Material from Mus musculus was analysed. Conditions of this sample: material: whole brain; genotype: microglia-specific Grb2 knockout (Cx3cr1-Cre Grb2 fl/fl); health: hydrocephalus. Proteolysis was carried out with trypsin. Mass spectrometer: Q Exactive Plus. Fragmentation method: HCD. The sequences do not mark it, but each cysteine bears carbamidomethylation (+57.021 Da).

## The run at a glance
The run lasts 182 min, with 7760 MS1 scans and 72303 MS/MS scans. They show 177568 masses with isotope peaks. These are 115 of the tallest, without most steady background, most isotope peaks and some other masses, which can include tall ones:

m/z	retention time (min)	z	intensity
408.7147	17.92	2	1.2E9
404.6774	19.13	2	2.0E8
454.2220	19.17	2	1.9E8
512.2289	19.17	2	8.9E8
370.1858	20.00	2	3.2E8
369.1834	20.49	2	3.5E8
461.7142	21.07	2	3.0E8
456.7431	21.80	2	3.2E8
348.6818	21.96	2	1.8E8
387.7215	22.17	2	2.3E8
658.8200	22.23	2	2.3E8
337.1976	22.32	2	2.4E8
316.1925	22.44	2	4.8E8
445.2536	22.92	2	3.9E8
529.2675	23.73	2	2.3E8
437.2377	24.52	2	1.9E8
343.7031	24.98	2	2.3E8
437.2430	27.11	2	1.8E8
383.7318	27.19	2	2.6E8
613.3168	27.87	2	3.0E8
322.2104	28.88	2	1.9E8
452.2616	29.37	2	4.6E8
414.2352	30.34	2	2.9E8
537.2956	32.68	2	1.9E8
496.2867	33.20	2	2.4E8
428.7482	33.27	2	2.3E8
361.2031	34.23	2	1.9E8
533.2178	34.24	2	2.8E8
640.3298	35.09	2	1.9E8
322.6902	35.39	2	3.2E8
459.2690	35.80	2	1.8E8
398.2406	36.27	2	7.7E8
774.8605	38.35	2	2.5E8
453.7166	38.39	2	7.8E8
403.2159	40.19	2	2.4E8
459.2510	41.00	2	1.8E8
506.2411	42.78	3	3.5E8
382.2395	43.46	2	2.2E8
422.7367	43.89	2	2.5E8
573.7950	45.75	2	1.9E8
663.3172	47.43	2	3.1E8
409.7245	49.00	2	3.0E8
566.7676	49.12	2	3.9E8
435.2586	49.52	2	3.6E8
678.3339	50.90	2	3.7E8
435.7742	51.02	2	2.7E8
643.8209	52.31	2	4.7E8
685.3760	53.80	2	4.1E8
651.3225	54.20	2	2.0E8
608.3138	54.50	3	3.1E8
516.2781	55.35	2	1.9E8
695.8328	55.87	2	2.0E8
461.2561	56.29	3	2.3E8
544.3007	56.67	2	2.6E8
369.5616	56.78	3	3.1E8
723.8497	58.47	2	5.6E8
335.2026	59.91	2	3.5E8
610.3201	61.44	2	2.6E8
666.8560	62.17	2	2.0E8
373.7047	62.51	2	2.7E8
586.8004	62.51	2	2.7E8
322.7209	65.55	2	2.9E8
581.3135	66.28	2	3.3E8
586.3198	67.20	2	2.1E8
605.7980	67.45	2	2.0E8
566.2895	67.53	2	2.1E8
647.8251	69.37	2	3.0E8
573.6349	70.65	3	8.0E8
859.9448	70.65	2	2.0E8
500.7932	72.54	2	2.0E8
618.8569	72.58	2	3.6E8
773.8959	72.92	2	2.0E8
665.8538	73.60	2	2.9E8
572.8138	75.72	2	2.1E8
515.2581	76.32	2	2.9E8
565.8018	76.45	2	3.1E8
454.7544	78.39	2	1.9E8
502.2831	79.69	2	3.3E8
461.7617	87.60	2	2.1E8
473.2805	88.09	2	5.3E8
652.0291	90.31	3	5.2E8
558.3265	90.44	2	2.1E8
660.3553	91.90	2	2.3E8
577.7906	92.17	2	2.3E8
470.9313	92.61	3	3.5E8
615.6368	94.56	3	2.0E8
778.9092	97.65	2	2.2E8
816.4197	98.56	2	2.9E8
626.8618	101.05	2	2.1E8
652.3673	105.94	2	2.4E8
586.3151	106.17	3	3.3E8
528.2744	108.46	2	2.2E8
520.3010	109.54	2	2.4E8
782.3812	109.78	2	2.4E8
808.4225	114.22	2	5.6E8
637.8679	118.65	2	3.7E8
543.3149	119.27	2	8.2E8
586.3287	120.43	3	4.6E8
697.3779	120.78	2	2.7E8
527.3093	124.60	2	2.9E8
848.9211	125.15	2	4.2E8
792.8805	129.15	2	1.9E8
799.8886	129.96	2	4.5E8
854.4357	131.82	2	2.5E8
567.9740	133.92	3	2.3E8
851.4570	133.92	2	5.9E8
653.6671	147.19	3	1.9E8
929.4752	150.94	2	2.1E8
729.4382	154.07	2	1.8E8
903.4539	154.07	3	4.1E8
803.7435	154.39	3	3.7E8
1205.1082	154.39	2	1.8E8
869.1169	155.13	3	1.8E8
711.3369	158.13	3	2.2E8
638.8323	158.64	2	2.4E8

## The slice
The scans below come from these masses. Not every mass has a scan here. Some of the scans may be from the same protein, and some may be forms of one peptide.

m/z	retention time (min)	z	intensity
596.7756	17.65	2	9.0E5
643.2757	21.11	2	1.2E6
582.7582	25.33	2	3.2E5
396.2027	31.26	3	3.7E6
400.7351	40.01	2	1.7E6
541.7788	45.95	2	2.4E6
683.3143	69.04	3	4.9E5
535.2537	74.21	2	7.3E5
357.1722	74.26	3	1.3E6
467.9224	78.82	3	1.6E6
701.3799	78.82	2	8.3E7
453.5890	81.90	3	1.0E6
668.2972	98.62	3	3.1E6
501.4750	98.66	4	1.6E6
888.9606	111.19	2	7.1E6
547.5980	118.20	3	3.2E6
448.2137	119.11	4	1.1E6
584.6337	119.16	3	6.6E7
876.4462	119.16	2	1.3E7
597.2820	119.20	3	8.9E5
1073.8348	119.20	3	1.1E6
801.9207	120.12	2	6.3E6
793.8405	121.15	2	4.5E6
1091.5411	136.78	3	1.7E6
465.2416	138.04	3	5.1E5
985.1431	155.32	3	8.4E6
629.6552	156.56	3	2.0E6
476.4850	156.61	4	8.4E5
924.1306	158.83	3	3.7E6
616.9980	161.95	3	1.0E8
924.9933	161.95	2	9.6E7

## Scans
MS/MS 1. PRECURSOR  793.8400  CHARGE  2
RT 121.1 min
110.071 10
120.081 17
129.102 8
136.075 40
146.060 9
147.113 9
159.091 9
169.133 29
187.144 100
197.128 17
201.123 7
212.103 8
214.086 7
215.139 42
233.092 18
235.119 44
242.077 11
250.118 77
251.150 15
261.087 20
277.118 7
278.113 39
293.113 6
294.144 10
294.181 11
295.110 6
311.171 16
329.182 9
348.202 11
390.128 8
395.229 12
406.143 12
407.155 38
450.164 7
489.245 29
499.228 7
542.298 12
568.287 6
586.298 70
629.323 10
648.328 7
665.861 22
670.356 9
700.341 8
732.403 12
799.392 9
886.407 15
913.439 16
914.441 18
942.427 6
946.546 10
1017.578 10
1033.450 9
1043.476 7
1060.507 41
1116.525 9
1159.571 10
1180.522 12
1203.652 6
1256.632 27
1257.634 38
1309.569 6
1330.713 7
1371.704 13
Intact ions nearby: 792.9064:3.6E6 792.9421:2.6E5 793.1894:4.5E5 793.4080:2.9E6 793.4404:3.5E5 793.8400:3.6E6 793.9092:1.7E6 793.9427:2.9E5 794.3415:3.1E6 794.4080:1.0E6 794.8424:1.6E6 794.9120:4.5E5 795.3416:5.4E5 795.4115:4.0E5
Candidates, best first: {"NYEFM[+15.9949]WNPHLGY": "99%"}
Explained peaks: a2 250.118; y5 586.298; imm(Y) 136.075; b2 278.113; b3 407.155; y4 489.245; b2-NH3 261.087; imm(F) 120.081; y9 1180.522; int PHL 348.202; imm(H) 110.071; y8 1033.450; imm(W) 159.091; y9-CH4SO 1116.525; y6 700.341; b3-NH3 390.128; y10 1309.569

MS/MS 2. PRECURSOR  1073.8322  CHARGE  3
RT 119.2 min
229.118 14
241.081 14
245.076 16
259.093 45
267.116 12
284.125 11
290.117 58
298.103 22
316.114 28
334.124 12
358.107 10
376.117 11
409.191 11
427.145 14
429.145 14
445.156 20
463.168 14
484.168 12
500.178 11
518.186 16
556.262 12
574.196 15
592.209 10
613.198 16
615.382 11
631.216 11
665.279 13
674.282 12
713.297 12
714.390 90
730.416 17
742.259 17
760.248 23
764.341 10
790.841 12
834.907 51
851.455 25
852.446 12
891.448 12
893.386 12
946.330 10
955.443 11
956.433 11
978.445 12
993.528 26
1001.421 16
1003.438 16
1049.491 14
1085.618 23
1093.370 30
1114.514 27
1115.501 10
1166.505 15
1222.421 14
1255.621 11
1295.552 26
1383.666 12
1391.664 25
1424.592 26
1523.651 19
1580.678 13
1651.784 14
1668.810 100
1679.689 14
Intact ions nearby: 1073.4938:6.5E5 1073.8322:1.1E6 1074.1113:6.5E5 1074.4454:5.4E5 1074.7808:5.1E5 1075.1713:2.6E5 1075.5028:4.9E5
Candidates, best first: {"AAM[+15.9949]FPETLDEGMQIPSTQFDAAHPTNVQR as its M+1 isotope": "85%", "AAM[+15.9949]FPETLDEGMQ[+0.9840]IPSTQFDAAHPTNVQR": "5%"}
A deamidated peptide is hard to tell from a heavier isotope of the unmodified one.
Explained peaks for the leading candidate: y15 1668.810; y6 714.390; b3 290.117; y15^2 834.907; y9 993.528; y7 851.455; y25^2 1391.664; y19^2 1049.491; y15-NH3 1651.784; int PETLD 556.262; y12 1383.666; y16^2 891.448; y11 1255.621; b7 764.341

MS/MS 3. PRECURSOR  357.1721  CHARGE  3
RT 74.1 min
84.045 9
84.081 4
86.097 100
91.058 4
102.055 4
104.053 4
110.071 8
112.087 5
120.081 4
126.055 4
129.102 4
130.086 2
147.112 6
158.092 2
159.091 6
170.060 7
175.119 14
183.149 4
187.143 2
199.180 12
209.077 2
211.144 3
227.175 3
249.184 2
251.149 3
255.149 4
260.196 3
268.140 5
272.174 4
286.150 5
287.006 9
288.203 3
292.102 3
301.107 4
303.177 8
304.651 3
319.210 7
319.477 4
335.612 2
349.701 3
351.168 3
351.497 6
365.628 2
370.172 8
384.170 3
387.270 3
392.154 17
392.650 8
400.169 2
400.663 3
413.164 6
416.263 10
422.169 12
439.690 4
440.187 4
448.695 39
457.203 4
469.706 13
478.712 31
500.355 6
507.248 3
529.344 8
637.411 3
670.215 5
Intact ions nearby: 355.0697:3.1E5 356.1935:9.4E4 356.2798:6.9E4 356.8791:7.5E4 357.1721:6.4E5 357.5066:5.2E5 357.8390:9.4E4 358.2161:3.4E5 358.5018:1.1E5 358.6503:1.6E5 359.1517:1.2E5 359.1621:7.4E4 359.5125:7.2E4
Candidates, best first: {"LLIEMEQR plus a calcium ion in place of two protons (+37.947 Da), site not determined": "90%"}
Explained peaks: imm(L/I) 86.097; y7^2 478.712; y1 175.119; y7-H2O^2 469.706; y6^2 422.169; a2 199.180; imm(E-H2O) 84.045; y2 303.177; y6-H2O^2 413.164; precursor-NH3^3 351.497; imm(R-NH3) 112.087; y2-NH3 286.150; imm(E) 102.055; y7^3 319.477; imm(M) 104.053; precursor-H2O^3 351.168; b2 227.175; b4 507.248; y5^2 365.628; y1-NH3 158.092

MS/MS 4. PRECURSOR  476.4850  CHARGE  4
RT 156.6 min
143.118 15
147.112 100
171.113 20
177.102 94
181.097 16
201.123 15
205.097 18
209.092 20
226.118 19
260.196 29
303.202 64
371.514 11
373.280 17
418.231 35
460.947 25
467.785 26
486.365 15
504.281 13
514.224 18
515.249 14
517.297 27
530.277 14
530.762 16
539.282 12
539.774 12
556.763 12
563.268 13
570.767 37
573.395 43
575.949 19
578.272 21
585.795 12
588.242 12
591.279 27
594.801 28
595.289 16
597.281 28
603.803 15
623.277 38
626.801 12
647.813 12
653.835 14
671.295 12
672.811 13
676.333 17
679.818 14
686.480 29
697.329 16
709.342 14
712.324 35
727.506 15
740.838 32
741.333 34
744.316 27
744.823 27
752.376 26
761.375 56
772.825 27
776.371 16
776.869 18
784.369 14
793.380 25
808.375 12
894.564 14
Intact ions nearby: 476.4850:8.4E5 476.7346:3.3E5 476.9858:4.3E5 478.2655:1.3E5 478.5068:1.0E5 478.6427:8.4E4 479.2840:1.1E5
Candidates, best first: {"LGFSEVELVQM[+15.9949]VVDGVK + a calcium ion in place of two protons (+37.947 Da) (site open)": "40%"}
Explained peaks: y1 147.112; y3 303.202; y14-CH4SO^2 761.375; y4 418.231; y5 517.297; y14^2 793.380; b2 171.113; y12-H2O^2 676.333; a2 143.118; y14-H2O^2 784.369; y11-H2O^2 626.801

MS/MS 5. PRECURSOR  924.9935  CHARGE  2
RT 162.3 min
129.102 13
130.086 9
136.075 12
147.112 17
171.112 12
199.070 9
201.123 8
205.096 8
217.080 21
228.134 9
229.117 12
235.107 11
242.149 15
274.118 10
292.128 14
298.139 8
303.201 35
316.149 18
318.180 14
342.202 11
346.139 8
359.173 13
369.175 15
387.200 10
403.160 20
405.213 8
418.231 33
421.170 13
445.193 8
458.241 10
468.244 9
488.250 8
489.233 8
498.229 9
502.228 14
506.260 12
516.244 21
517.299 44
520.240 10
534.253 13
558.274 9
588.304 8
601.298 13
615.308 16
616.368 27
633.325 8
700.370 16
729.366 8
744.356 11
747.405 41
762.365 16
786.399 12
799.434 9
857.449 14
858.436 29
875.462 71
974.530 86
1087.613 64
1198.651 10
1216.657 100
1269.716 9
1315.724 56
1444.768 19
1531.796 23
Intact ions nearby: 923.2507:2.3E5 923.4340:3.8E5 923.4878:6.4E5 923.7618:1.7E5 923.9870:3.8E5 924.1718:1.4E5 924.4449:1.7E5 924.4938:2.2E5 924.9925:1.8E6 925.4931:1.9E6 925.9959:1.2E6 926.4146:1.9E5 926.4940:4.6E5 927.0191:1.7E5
Candidates, best first: {"LGFSEVELVQMVVDGVK": "99%"}
Explained peaks: y11 1216.657; y10 1087.613; y12 1315.724; y5 517.299; y7 747.405; y3 303.201; y4 418.231; y8-NH3 858.436; y6 616.368; y14 1531.796; int SE 217.080; b5-H2O 516.244; y13 1444.768; int SEV 316.149; y1 147.112; b7 762.365; b6-H2O 615.308; b3 318.180; int GFS 292.128; b5 534.253; int GFSE 421.170; y1-H2O 129.102; int VQM 359.173; int EV 229.117; a5 506.260; b2 171.112; b7-H2O 744.356; int FS 235.107; int VEL 342.202; b4-H2O 387.200; y11-H2O 1198.651; int VQMV 458.241; int GFS-H2O 274.118; y1-NH3 130.086; int VQ 228.134; int SE-H2O 199.070; int SEV-H2O 298.139; b6 633.325; int GF 205.096; int SEVE 445.193; int EV-CO 201.123; b4 405.213

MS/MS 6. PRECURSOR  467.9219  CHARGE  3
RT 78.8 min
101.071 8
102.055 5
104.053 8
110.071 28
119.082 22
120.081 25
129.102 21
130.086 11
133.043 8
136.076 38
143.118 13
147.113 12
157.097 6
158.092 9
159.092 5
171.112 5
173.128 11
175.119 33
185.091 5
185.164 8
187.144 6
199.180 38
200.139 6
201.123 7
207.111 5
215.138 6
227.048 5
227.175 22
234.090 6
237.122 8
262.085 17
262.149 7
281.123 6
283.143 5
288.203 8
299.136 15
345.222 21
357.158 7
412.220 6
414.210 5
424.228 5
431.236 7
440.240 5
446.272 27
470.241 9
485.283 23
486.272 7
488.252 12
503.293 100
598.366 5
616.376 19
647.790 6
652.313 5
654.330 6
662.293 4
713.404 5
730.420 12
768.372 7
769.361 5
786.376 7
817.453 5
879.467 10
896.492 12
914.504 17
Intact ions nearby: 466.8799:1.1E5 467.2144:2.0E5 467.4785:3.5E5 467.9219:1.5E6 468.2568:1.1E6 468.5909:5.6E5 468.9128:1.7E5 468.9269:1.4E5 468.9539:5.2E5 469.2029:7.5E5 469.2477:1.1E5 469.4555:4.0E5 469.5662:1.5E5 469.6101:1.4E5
Candidates, best first: {"ILTCPSNLGTGLR": "99%"}
Explained peaks: y5 503.293; a2 199.180; y1 175.119; y4 446.272; y5-H2O 485.283; b2 227.175; y3 345.222; y6 616.376; int TC 262.085; y9 914.504; int PSN 299.136; int LG-CO 143.118; b4 488.252; y9-H2O 896.492; y7 730.420; y1-NH3 158.092; b4-H2O 470.241; y2 288.203; imm(C(cam)) 133.043; b7-H2O 768.372; b7 786.376; b6-H2O 654.330; int PSN-H2O 281.123; int LT-CO 187.144; int TC-CO 234.090; int PS-CO 157.097; int LT 215.138; int PSNL 412.220; y6-H2O 598.366; int PS 185.091; b7-NH3 769.361; y8 817.453; int LG 171.112

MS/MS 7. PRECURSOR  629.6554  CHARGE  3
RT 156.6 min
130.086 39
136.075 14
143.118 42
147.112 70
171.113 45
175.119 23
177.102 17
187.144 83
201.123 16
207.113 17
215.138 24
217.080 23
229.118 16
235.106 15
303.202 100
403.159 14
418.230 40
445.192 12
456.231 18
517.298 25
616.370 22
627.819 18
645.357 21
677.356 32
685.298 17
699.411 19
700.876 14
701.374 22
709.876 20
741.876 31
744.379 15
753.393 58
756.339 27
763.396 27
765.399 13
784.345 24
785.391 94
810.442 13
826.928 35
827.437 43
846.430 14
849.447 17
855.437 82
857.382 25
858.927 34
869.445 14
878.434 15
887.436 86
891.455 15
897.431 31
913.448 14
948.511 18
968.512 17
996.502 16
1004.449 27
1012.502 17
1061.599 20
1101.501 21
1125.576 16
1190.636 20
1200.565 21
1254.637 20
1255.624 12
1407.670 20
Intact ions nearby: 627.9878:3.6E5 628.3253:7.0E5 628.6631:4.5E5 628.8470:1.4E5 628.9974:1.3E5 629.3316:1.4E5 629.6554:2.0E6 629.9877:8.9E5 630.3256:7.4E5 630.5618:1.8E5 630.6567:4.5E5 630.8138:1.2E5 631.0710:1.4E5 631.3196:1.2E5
Compared with scan 5, this peptide measures about 37.97 Da heavier. The peaks in common include that scan's b2, y1, y3, y4, y5 and y6. Moved by the same mass: scan 5's y11 to 1254.637.
Candidates, best first: {"LGFSEVELVQM[+15.9949]VVDGVK plus a sodium ion in place of a proton (+21.982 Da), site not determined": "90%"}
Explained peaks: y3 303.202; y14^2 785.391; y16^2 887.436; y16-CH4SO^2 855.437; y1 147.112; y14-CH4SO^2 753.393; b2 171.113; a2 143.118; y4 418.230; y1-NH3 130.086; y15-CH4SO^2 826.928; y15^2 858.927; y12^2 677.356; y13^2 741.876; b8 897.431; y7 763.396; y5 517.298; b7 784.345; int SE 217.080; y6 616.370; y12-CH4SO^2 645.357; y13-CH4SO^2 709.876; y11 1254.637; y11-CH4SO 1190.636; y11^2 627.819; int FS-CO 207.113; b9 996.502; int EV 229.118; int EV-CO 201.123; int FS 235.106; y8 891.455; y16-H2O^2 878.434

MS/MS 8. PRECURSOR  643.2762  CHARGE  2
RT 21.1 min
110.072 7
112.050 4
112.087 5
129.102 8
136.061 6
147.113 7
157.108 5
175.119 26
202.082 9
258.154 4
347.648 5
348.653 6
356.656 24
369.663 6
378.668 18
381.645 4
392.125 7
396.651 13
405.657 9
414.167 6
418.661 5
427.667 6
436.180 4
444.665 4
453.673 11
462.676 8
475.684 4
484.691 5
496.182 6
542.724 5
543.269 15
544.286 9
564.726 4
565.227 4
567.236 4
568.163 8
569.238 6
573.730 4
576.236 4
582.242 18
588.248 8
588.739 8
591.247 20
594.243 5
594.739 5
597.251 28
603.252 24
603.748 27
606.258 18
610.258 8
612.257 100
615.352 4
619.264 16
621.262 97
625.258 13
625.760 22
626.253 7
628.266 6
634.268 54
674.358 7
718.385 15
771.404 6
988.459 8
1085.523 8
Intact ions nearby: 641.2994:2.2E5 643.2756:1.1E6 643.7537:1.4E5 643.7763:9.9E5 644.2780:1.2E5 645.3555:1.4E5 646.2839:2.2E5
Candidates, best first: {"SNVNDGVAQSTR + a calcium ion in place of two protons (+37.947 Da) (site open)": "35%"}
Explained peaks: precursor-H2O^2 634.268; y1 175.119; y11-NH3^2 591.247; y7 718.385; b2 202.082; y5-H2O 544.286; b5 568.163; y8-NH3^2 427.667; imm(R-NH3) 112.087; y9-NH3^2 484.691; y1-H2O 157.108; y2-H2O 258.154; y8^2 436.180

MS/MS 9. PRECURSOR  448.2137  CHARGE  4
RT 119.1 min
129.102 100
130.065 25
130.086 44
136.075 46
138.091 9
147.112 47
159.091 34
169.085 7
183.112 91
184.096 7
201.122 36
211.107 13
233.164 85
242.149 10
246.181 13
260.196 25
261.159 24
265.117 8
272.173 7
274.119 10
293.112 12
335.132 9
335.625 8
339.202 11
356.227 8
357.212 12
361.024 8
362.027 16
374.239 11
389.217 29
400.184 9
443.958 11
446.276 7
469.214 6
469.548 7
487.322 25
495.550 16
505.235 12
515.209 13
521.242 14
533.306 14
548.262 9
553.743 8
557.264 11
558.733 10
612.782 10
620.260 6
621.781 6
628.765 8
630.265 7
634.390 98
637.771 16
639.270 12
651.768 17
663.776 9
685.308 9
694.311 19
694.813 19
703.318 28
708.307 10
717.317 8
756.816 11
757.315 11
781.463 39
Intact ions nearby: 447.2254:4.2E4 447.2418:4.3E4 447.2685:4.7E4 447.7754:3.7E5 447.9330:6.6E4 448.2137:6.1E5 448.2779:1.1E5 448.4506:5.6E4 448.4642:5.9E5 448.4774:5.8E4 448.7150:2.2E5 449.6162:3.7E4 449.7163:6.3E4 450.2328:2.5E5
Candidates, best first: {"EVGVYEALKDDSWLK and a calcium ion in place of two protons (+37.947 Da), position not fixed by the fragments": "90%"}
Explained peaks: y1-H2O 129.102; y1 147.112; imm(Y) 136.075; y1-NH3 130.086; a2 201.122; imm(W) 159.091; y11^2 703.318; y2 260.196; y11-H2O^2 isotope 694.813; y11-H2O^2 694.311; y13^3 521.242; y4 533.306; b2-H2O 211.107; b9-H2O^2 505.235; int LKD 357.212; b13-NH3^2 757.315; precursor-NH3^4 443.958; b13-H2O^2 756.816; y10-H2O^2 612.782; b12-H2O^2 663.776; y11^3 isotope 469.548; y3 446.276; y11^3 469.214; b11-H2O^2 620.260; y10^2 621.781

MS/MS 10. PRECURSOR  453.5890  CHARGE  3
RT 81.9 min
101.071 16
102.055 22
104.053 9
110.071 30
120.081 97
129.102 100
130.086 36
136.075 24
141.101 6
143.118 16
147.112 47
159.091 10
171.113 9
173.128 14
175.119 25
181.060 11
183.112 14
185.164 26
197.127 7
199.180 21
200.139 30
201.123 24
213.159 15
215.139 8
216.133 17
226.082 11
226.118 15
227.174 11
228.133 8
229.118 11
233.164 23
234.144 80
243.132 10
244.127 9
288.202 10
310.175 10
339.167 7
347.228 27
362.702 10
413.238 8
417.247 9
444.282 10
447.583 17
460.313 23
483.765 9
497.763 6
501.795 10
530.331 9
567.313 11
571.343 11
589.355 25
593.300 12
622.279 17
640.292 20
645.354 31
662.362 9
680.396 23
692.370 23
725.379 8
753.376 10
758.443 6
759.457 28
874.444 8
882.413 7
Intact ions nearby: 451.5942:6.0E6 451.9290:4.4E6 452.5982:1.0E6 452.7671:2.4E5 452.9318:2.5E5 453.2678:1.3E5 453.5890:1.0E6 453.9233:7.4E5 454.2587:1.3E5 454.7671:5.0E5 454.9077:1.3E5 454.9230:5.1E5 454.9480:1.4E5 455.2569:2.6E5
Candidates, best first: {"QDLDKGLELISK": "99%"}
Explained peaks: y1-H2O 129.102; y2 234.144; y1 147.112; y1-NH3 130.086; y7 759.457; y3 347.228; y5 589.355; y4 460.313; imm(E) 102.055; b6-NH3 640.292; precursor-H2O^3 447.583; y2-H2O 216.133; a1 101.071; b2-H2O 226.082; y5-H2O 571.343; b7-NH3 753.376; y8^2 444.282; y9^2 501.795; int GLEL 413.238; b8-NH3 882.413; b3-H2O 339.167; b9-H2O^2 497.763

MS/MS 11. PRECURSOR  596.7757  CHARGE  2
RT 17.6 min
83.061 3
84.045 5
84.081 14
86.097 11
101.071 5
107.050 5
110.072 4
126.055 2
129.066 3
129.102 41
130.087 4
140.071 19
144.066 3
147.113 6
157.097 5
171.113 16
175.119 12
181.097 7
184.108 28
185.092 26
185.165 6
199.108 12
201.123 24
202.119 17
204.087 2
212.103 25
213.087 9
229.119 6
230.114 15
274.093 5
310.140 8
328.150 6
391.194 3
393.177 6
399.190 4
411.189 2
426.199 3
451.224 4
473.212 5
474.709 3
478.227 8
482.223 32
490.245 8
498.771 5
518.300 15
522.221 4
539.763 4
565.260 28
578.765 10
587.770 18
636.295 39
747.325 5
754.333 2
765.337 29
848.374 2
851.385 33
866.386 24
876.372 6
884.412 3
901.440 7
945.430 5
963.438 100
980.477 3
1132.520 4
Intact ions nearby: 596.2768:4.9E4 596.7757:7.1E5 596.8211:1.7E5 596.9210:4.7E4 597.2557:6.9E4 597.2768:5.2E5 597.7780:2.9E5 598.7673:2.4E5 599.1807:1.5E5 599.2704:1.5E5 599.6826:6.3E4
Candidates, best first: {"QTPTEASSSER": "99%"}
Explained peaks: y9 963.438; y6 636.295; y9^2 482.223; y7 765.337; y5 565.260; b2-H2O 212.103; y8 866.386; precursor-H2O^2 587.770; a2 202.119; int TP-CO 171.113; b2 230.114; int TP 199.108; y1 175.119; b2-NH3 213.087; y4 478.227; b3-NH3 310.140; int TP-H2O 181.097; int PTE 328.150; y7-H2O 747.325; a1 101.071; y9-H2O 945.430; imm(E-H2O) 84.045; int PTEA 399.190; y3 391.194; y8-H2O 848.374; b4-NH3 411.189

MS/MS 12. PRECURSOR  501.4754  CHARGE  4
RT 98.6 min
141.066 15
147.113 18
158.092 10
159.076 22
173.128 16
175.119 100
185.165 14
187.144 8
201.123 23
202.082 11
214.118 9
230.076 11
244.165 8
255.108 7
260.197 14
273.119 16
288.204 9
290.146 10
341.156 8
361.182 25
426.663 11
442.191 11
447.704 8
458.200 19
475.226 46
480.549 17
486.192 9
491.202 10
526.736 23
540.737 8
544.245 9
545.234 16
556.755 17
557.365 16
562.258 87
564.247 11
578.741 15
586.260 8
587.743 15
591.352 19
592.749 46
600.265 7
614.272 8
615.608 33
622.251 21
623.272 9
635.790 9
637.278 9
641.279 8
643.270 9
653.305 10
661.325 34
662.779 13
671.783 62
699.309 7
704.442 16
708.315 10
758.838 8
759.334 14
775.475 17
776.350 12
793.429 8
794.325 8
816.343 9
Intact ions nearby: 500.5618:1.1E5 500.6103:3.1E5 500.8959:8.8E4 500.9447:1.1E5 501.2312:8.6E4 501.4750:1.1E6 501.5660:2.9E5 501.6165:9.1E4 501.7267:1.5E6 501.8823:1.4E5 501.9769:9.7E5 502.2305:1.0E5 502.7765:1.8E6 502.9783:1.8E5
Candidates, best first: {"GTGGVDTAAVGGVFDVSNADR with a calcium ion in place of two protons (+37.947 Da); the site is not settled": "90%"}
Explained peaks: y1 175.119; y5 562.258; y4 475.226; y6 661.325; y3 361.182; b2 159.076; y4-NH3 458.200; y5-NH3 545.234; b4 273.119; y11^2 587.743; b2-H2O 141.066; y11-H2O^2 578.741; y15^2 isotope 759.334; int SN 202.082; y2 290.146; y14^2 708.315; y1-NH3 158.092; int GGV 214.118; y5-H2O 544.245; y12^2 637.278; y18^4 447.704; y15^2 758.838; y14-H2O^2 699.309; b4-H2O 255.108

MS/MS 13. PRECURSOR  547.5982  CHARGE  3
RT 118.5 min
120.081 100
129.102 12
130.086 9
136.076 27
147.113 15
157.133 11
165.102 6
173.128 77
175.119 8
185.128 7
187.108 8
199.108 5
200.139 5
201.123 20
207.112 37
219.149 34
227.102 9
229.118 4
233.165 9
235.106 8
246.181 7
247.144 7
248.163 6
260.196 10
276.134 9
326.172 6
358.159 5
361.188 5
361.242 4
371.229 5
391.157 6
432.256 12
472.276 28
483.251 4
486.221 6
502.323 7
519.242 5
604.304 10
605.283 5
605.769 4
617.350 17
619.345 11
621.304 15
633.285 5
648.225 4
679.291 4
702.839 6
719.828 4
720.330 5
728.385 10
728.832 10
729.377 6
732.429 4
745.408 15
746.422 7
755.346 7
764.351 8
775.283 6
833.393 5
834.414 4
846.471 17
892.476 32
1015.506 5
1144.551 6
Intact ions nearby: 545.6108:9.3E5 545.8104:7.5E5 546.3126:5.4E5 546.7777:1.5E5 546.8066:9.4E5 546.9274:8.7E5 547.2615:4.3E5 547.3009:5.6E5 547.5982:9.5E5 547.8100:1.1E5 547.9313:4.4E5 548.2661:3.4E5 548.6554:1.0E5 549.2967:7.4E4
Candidates, best first: {"LAVEALSSLDGDLSGR with a calcium ion in place of two protons (+37.947 Da) (unlocalised)": "40%"}
Explained peaks: y4 432.256; a2 157.133; y14^2 728.832; y6 604.304; y1 175.119; y15^2 764.351; y15-H2O^2 755.346; b2 185.128; y14^3 486.221; y14-H2O^2 isotope 720.330; y13^2 679.291; y14-H2O^2 719.828; y12-H2O^2 605.769

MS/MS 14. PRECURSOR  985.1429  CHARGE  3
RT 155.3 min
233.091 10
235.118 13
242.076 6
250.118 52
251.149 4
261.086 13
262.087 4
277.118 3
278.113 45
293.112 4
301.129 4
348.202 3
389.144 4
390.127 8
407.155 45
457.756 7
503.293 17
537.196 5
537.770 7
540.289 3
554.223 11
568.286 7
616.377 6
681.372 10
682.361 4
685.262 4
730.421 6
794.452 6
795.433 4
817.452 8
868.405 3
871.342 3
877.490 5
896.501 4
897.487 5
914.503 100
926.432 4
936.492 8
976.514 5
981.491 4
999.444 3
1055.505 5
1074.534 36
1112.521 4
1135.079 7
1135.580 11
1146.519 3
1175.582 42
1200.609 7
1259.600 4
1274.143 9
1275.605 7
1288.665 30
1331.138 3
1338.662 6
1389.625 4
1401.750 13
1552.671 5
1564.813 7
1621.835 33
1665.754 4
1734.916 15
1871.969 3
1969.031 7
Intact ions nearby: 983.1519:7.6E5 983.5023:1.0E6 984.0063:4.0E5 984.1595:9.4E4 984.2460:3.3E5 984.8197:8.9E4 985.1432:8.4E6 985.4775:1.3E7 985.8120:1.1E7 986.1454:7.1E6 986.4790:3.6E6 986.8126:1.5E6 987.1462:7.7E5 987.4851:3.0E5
Relative to scan 6, the neutral mass is about 1551.66 Da heavier. Recurring here: that scan's y5, y6, y7, y8 and y9.
Candidates, best first: {"NYEFMWNPHLGYILTCPSNLGTGLR": "99%"}
Explained peaks: y9 914.503; a2 250.118; b3 407.155; b2 278.113; y11 1175.582; y10 1074.534; y15 1621.835; y12 1288.665; y5 503.293; y16 1734.916; y13 1401.750; int PH 235.118; b2-NH3 261.086; b4 554.223; y20^2 isotope 1135.580; int PHLGYI 681.372; y22^2 1274.143; y17^2 936.492; y8 817.452; b3-NH3 390.127; int PHLGY 568.286; y20^2 1135.079; y18 1969.031; y9^2 457.756; y10^2 537.770; y14 1564.813; y21^2 1200.609; y23^2 1338.662; y7 730.421; y6 616.377; b4-NH3 537.196; b12 1552.671; int YE 293.112; b5 685.262; b13 1665.754; int WN 301.129; int HL 251.149; y9-H2O 896.501; int TC 262.087; b3-H2O 389.144; y17 1871.969; int EF 277.118; b6 871.342; int PHL 348.202

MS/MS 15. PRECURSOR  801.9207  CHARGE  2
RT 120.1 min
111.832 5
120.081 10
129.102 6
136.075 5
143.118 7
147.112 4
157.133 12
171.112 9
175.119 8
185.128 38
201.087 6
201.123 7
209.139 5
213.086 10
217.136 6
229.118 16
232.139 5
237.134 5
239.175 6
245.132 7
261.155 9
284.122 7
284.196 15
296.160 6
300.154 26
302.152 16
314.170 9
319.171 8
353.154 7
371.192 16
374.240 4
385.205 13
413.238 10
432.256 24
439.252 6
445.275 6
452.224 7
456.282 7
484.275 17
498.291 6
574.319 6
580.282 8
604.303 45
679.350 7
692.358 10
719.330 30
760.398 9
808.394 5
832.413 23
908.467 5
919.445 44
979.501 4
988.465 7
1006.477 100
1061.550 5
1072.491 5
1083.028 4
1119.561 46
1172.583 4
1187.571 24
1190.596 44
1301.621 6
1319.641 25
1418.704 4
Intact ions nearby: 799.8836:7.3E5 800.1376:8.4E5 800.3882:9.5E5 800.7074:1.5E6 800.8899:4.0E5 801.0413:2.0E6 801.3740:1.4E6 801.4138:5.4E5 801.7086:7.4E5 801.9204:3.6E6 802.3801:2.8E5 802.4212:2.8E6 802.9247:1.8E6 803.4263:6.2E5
Candidates, best first: {"LAVEALSSLDGDLSGR": "99%"}
Explained peaks: y10 1006.477; y11 1119.561; y6 604.303; y9 919.445; y12 1190.596; b2 185.128; y7 719.330; int AVE 300.154; y13 1319.641; y4 432.256; y8 832.413; b5 484.275; int AVEA 371.192; int VE 229.118; b3 284.196; a2 157.133; b4 413.238; int EAL 314.170; int AV 171.112; y3 319.171; y1 175.119; int AV-CO 143.118; int LS 201.123; y10-H2O 988.465; a5 456.282; int EA 201.087; y13-H2O 1301.621; int EAL-H2O 296.160; y2 232.139; y14 1418.704; y12-H2O 1172.583

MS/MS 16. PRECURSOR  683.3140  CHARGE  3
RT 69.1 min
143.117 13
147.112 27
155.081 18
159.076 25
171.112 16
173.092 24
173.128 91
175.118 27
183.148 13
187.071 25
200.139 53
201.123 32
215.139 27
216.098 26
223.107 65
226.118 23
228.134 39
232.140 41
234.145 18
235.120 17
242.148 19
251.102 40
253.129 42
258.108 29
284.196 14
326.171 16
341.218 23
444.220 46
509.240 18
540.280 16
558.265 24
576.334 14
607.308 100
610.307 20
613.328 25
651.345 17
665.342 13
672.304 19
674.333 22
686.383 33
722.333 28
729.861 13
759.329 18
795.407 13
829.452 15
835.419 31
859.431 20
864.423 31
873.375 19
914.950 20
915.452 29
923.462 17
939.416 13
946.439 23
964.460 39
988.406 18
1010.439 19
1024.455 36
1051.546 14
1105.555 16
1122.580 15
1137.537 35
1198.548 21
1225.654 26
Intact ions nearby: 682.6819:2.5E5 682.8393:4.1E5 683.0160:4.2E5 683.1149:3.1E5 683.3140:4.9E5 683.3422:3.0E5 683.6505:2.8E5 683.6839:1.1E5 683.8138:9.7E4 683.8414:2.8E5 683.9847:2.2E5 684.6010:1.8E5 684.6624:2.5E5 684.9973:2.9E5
Candidates, best first: {"SYLGPGSTSPLDNSNNPN[+0.9840]GR": "98%"}
Explained peaks: a2 223.107; y4 444.220; y2 232.140; b2 251.102; y1 175.118; y5 558.265; y11 1198.548; y6 672.304; y8 873.375; y7 759.329; y9 988.406

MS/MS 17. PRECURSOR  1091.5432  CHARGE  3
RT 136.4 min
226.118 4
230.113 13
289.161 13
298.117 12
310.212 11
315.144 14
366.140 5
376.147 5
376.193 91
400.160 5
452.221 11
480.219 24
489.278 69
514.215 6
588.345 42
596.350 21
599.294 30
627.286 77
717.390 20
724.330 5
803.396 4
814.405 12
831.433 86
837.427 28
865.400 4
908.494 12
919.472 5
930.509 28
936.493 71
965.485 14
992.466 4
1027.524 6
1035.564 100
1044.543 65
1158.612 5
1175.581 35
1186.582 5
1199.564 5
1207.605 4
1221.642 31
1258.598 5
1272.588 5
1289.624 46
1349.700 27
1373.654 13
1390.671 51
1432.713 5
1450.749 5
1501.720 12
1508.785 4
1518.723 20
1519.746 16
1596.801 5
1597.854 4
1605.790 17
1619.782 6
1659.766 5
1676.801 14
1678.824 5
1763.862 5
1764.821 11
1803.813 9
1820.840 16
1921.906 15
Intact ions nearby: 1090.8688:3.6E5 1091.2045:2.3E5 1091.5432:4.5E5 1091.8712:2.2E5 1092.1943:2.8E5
Candidates, best first: unidentified

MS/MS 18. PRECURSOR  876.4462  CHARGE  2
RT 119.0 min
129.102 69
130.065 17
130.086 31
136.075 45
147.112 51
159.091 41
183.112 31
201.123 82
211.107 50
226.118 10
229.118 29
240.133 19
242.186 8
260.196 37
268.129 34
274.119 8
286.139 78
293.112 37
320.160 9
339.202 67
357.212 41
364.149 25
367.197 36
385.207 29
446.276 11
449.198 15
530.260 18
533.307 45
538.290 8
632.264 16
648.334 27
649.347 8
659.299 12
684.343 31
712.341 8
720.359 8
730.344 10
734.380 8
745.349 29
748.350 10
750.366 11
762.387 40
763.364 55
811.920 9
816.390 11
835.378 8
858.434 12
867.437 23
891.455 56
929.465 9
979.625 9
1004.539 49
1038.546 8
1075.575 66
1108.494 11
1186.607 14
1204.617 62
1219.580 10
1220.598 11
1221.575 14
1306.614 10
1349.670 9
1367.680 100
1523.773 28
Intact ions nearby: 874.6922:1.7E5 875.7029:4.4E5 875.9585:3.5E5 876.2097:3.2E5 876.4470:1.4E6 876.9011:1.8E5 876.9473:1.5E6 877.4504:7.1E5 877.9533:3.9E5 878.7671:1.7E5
Compared with scan 9, the neutral mass is about 37.95 Da lighter. Shared peaks include scan 9's y1, y2, y3 and y4. Moved by the same mass, divided by the ion's charge: that scan's y11^2 to 684.343.
Candidates, best first: {"EVGVYEALKDDSWLK": "99%"}
Explained peaks: y11 1367.680; a2 201.123; b3 286.139; y1-H2O 129.102; y9 1075.575; y10 1204.617; y7 891.455; y6 763.364; y1 147.112; b2-H2O 211.107; y8 1004.539; y4 533.307; imm(Y) 136.075; imm(W) 159.091; a4 357.212; y13^2 762.387; y2 260.196; int YE 293.112; b4-H2O 367.197; b3-H2O 268.129; y11^2 684.343; y1-NH3 130.086; y6-H2O 745.349; b2 229.118; b4 385.207; y13 1523.773; y5 648.334; int YEA 364.149; precursor-H2O^2 867.437; b5-H2O 530.260; y10-H2O 1186.607; b6-H2O 659.299; y3 446.276; b12 1306.614; b7-H2O 730.344; b11 1219.580; b7 748.350; y14^2 811.920; int GVY 320.160; y11-H2O 1349.670; y2-H2O 242.186; y9^2 538.290; a7 720.359; int SW 274.119

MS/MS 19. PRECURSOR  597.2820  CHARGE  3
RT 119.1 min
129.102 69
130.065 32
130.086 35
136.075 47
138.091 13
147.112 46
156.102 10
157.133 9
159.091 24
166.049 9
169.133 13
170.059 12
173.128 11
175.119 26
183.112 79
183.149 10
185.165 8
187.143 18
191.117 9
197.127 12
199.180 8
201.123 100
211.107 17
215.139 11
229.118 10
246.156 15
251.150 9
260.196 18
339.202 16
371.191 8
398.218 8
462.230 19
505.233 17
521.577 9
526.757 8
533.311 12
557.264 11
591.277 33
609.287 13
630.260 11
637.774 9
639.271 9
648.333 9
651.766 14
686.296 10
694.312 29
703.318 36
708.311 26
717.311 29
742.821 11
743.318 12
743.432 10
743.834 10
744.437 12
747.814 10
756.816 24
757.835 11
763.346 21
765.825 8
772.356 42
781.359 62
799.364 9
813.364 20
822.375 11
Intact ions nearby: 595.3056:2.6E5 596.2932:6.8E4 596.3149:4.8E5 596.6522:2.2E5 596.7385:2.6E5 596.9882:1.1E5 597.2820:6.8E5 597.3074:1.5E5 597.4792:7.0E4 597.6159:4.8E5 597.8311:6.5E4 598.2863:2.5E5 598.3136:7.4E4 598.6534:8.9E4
Same neutral mass as scan 9, in a different charge state and at about the same time. A modification may sit on another residue here, which would move the fragments between the two sites. Shared peaks include scan 9's y1, y2, y4 and y11^2.
Candidates, best first: {"EVGVYEALKDDSWLK, carrying a calcium ion in place of two protons (+37.947 Da) at an undetermined site": "90%"}
Explained peaks: a2 201.123; y1-H2O 129.102; y13^2 781.359; imm(Y) 136.075; y1 147.112; y13-H2O^2 772.356; y11^2 703.318; y1-NH3 130.086; precursor-H2O^3 591.277; y11-H2O^2 694.312; b13-H2O^2 756.816; imm(W) 159.091; b14-H2O^2 813.364; y2 260.196; b2-H2O 211.107; y4 533.311; b14^2 822.375; y9^2 557.264; b2 229.118; y5 648.333; b13^2 765.825

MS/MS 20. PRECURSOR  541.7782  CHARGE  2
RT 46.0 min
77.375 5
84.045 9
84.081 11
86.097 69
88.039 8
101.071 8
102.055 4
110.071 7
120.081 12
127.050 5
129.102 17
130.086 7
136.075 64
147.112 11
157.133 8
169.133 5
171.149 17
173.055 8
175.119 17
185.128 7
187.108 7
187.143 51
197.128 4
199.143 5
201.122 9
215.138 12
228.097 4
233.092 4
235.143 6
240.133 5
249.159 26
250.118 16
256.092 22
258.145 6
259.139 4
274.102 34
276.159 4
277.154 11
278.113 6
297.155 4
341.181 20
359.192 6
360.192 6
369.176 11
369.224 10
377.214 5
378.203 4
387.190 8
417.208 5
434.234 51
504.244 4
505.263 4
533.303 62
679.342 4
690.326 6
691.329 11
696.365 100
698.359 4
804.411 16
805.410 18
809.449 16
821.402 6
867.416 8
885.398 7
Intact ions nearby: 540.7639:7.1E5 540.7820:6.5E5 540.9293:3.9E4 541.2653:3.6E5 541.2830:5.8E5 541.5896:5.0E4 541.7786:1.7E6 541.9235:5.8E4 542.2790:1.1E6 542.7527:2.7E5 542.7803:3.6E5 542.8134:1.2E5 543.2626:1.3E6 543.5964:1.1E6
Candidates, best first: {"GDTLYVGTTR": "99%"}
Explained peaks: y6 696.365; imm(L/I) 86.097; imm(Y) 136.075; y5 533.303; int TL-CO 187.143; y4 434.234; b3 274.102; int LY-CO 249.159; b3-H2O 256.092; y1 175.119; y7 809.449; int TL 215.138; int LY 277.154; b4-H2O 369.176; b4 387.190; imm(D) 88.039; b2 173.055; int TLY-H2O 360.192; a4 359.192; int VGT 258.145; int VGT-H2O 240.133; y4-NH3 417.208; y3 377.214; y6-NH3 679.342; y2-NH3 259.139; int TL-H2O 197.128; int TLY 378.203

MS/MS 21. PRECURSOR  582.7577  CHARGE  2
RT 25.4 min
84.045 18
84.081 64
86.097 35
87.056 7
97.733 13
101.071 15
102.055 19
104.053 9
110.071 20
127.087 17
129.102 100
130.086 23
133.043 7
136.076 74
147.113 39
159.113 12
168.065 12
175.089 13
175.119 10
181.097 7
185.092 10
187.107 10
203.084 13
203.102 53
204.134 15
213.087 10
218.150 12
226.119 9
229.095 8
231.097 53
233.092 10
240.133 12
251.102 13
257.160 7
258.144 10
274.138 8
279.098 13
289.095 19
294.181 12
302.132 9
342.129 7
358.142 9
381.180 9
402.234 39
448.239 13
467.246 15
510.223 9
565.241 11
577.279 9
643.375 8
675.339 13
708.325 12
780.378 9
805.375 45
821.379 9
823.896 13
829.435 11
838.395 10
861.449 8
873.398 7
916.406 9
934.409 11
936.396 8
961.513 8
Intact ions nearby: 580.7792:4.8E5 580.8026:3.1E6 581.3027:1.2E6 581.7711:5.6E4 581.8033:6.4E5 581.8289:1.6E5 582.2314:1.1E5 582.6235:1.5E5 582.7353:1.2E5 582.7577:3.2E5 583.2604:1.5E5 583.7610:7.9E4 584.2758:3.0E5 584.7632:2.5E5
Candidates, best first: {"TEEPMETEAK": "99%"}
Explained peaks: y1-H2O 129.102; imm(K-NH3) 84.081; b2 231.097; a2 203.102; y7 805.375; y1 147.113; y1-NH3 130.086; imm(E) 102.055; imm(E-H2O) 84.045; y4 448.239; y6 708.325; y2 218.150; y8 934.409; b2-H2O 213.087; imm(M) 104.053; y5 577.279; int EPM 358.142; y8-H2O 916.406; int TEA 302.132; b3-H2O 342.129

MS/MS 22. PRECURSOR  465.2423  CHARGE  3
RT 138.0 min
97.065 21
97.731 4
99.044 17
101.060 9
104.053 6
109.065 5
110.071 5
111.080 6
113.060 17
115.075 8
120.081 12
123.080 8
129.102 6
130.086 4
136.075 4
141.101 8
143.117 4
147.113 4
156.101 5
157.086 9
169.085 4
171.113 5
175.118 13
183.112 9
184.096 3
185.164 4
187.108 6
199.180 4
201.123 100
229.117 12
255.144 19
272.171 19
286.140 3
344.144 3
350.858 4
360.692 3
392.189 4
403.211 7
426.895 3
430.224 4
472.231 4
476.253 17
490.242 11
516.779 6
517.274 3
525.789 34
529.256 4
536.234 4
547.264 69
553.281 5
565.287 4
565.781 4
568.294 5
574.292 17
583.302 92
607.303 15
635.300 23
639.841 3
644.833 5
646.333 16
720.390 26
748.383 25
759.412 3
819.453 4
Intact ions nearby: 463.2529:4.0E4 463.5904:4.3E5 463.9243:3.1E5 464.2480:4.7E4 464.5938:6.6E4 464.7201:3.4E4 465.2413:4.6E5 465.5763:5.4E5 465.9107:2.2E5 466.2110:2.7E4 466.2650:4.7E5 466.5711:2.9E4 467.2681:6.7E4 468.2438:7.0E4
Candidates, best first: unknown

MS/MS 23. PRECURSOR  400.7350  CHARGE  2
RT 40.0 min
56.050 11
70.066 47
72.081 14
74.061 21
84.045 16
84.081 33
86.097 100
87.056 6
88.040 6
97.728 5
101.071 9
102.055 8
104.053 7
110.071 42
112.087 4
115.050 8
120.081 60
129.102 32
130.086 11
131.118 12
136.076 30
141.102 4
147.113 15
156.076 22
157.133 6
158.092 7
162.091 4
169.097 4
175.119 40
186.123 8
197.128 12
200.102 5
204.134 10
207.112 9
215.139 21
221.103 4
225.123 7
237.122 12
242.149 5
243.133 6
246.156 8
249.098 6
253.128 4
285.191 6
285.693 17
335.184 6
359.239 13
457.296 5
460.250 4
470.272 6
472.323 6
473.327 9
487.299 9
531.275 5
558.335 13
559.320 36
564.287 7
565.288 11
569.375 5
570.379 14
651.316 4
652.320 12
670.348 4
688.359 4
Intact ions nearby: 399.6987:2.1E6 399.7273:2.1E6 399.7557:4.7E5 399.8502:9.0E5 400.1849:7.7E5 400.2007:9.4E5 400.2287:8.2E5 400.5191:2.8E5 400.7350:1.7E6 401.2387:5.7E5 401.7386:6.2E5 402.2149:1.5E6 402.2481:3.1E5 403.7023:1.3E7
Candidates, best first: {"ELAQLAR": "80%"}
Explained peaks: imm(L/I) 86.097; y1 175.119; a2 215.139; imm(E-H2O) 84.045; y5 558.335; y3 359.239; imm(Q) 101.071; y4 487.299; y2 246.156; a1 102.055; b2-H2O 225.123; y1-NH3 158.092; y4-NH3 470.272; b2 243.133; imm(R-NH3) 112.087

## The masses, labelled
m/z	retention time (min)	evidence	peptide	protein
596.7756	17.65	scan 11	QTPTEASSSER	Tsc22d1
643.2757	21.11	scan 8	SNVNDGVAQSTR + a calcium ion in place of two protons (+37.947 Da) (site open) (only a guess)	Tpi1, if the peptide is right
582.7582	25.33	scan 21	TEEPMETEAK	Chd4
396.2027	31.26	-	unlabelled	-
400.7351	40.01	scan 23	ELAQLAR (uncertain)	-
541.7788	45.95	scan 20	GDTLYVGTTR	Eml2 (or a close relative)
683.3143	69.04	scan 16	SYLGPGSTSPLDNSNNPN[+0.9840]GR	Slc6a17
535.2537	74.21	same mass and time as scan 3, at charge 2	LLIEMEQR, carrying a calcium ion in place of two protons (+37.947 Da) at an undetermined site	Ckb
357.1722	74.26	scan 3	LLIEMEQR with a calcium ion in place of two protons (+37.947 Da) (unlocalised)	Ckb
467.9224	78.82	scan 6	ILTCPSNLGTGLR	Ckb (or a close relative)
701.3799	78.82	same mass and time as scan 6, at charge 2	ILTCPSNLGTGLR	Ckb (or a close relative)
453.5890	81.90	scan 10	QDLDKGLELISK	Tomm70
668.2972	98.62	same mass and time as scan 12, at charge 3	GTGGVDTAAVGGVFDVSNADR plus a calcium ion in place of two protons (+37.947 Da), site not determined	Ckb
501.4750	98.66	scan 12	GTGGVDTAAVGGVFDVSNADR, carrying a calcium ion in place of two protons (+37.947 Da) at an undetermined site	Ckb
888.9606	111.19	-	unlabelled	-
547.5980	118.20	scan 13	LAVEALSSLDGDLSGR, carrying a calcium ion in place of two protons (+37.947 Da) at an undetermined site (only a guess)	Ckb, if the peptide is right
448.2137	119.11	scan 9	EVGVYEALKDDSWLK, carrying a calcium ion in place of two protons (+37.947 Da) at an undetermined site	Mdh1
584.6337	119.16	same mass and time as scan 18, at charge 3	EVGVYEALKDDSWLK	Mdh1
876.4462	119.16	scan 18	EVGVYEALKDDSWLK	Mdh1
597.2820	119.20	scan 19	EVGVYEALKDDSWLK plus a calcium ion in place of two protons (+37.947 Da), site not determined	Mdh1
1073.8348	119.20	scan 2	AAM[+15.9949]FPETLDEGMQIPSTQFDAAHPTNVQR as its M+1 isotope	Ctnnb1
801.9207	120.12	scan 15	LAVEALSSLDGDLSGR	Ckb
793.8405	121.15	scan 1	NYEFM[+15.9949]WNPHLGY	Ckb
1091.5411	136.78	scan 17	unlabelled	-
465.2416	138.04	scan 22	unlabelled	-
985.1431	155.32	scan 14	NYEFMWNPHLGYILTCPSNLGTGLR	Ckb
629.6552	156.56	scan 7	LGFSEVELVQM[+15.9949]VVDGVK + a sodium ion in place of a proton (+21.982 Da) (site open)	Ckb
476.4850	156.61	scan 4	LGFSEVELVQM[+15.9949]VVDGVK plus a calcium ion in place of two protons (+37.947 Da), site not determined (only a guess)	Ckb, if the peptide is right
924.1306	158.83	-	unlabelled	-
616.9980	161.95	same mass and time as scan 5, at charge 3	LGFSEVELVQMVVDGVK	Ckb
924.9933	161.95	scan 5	LGFSEVELVQMVVDGVK	Ckb

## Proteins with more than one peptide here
- Scans 1, 3, 5, 6, 7, 12, 14 and 15: 7 peptides of Creatine kinase B-type (Ckb, Q04447). These scans cover residues 157-172, 268-292 and 321-366 of its 381 residues. 1 of the peptides could also come from a close relative. Scans 4 and 13 may belong here too.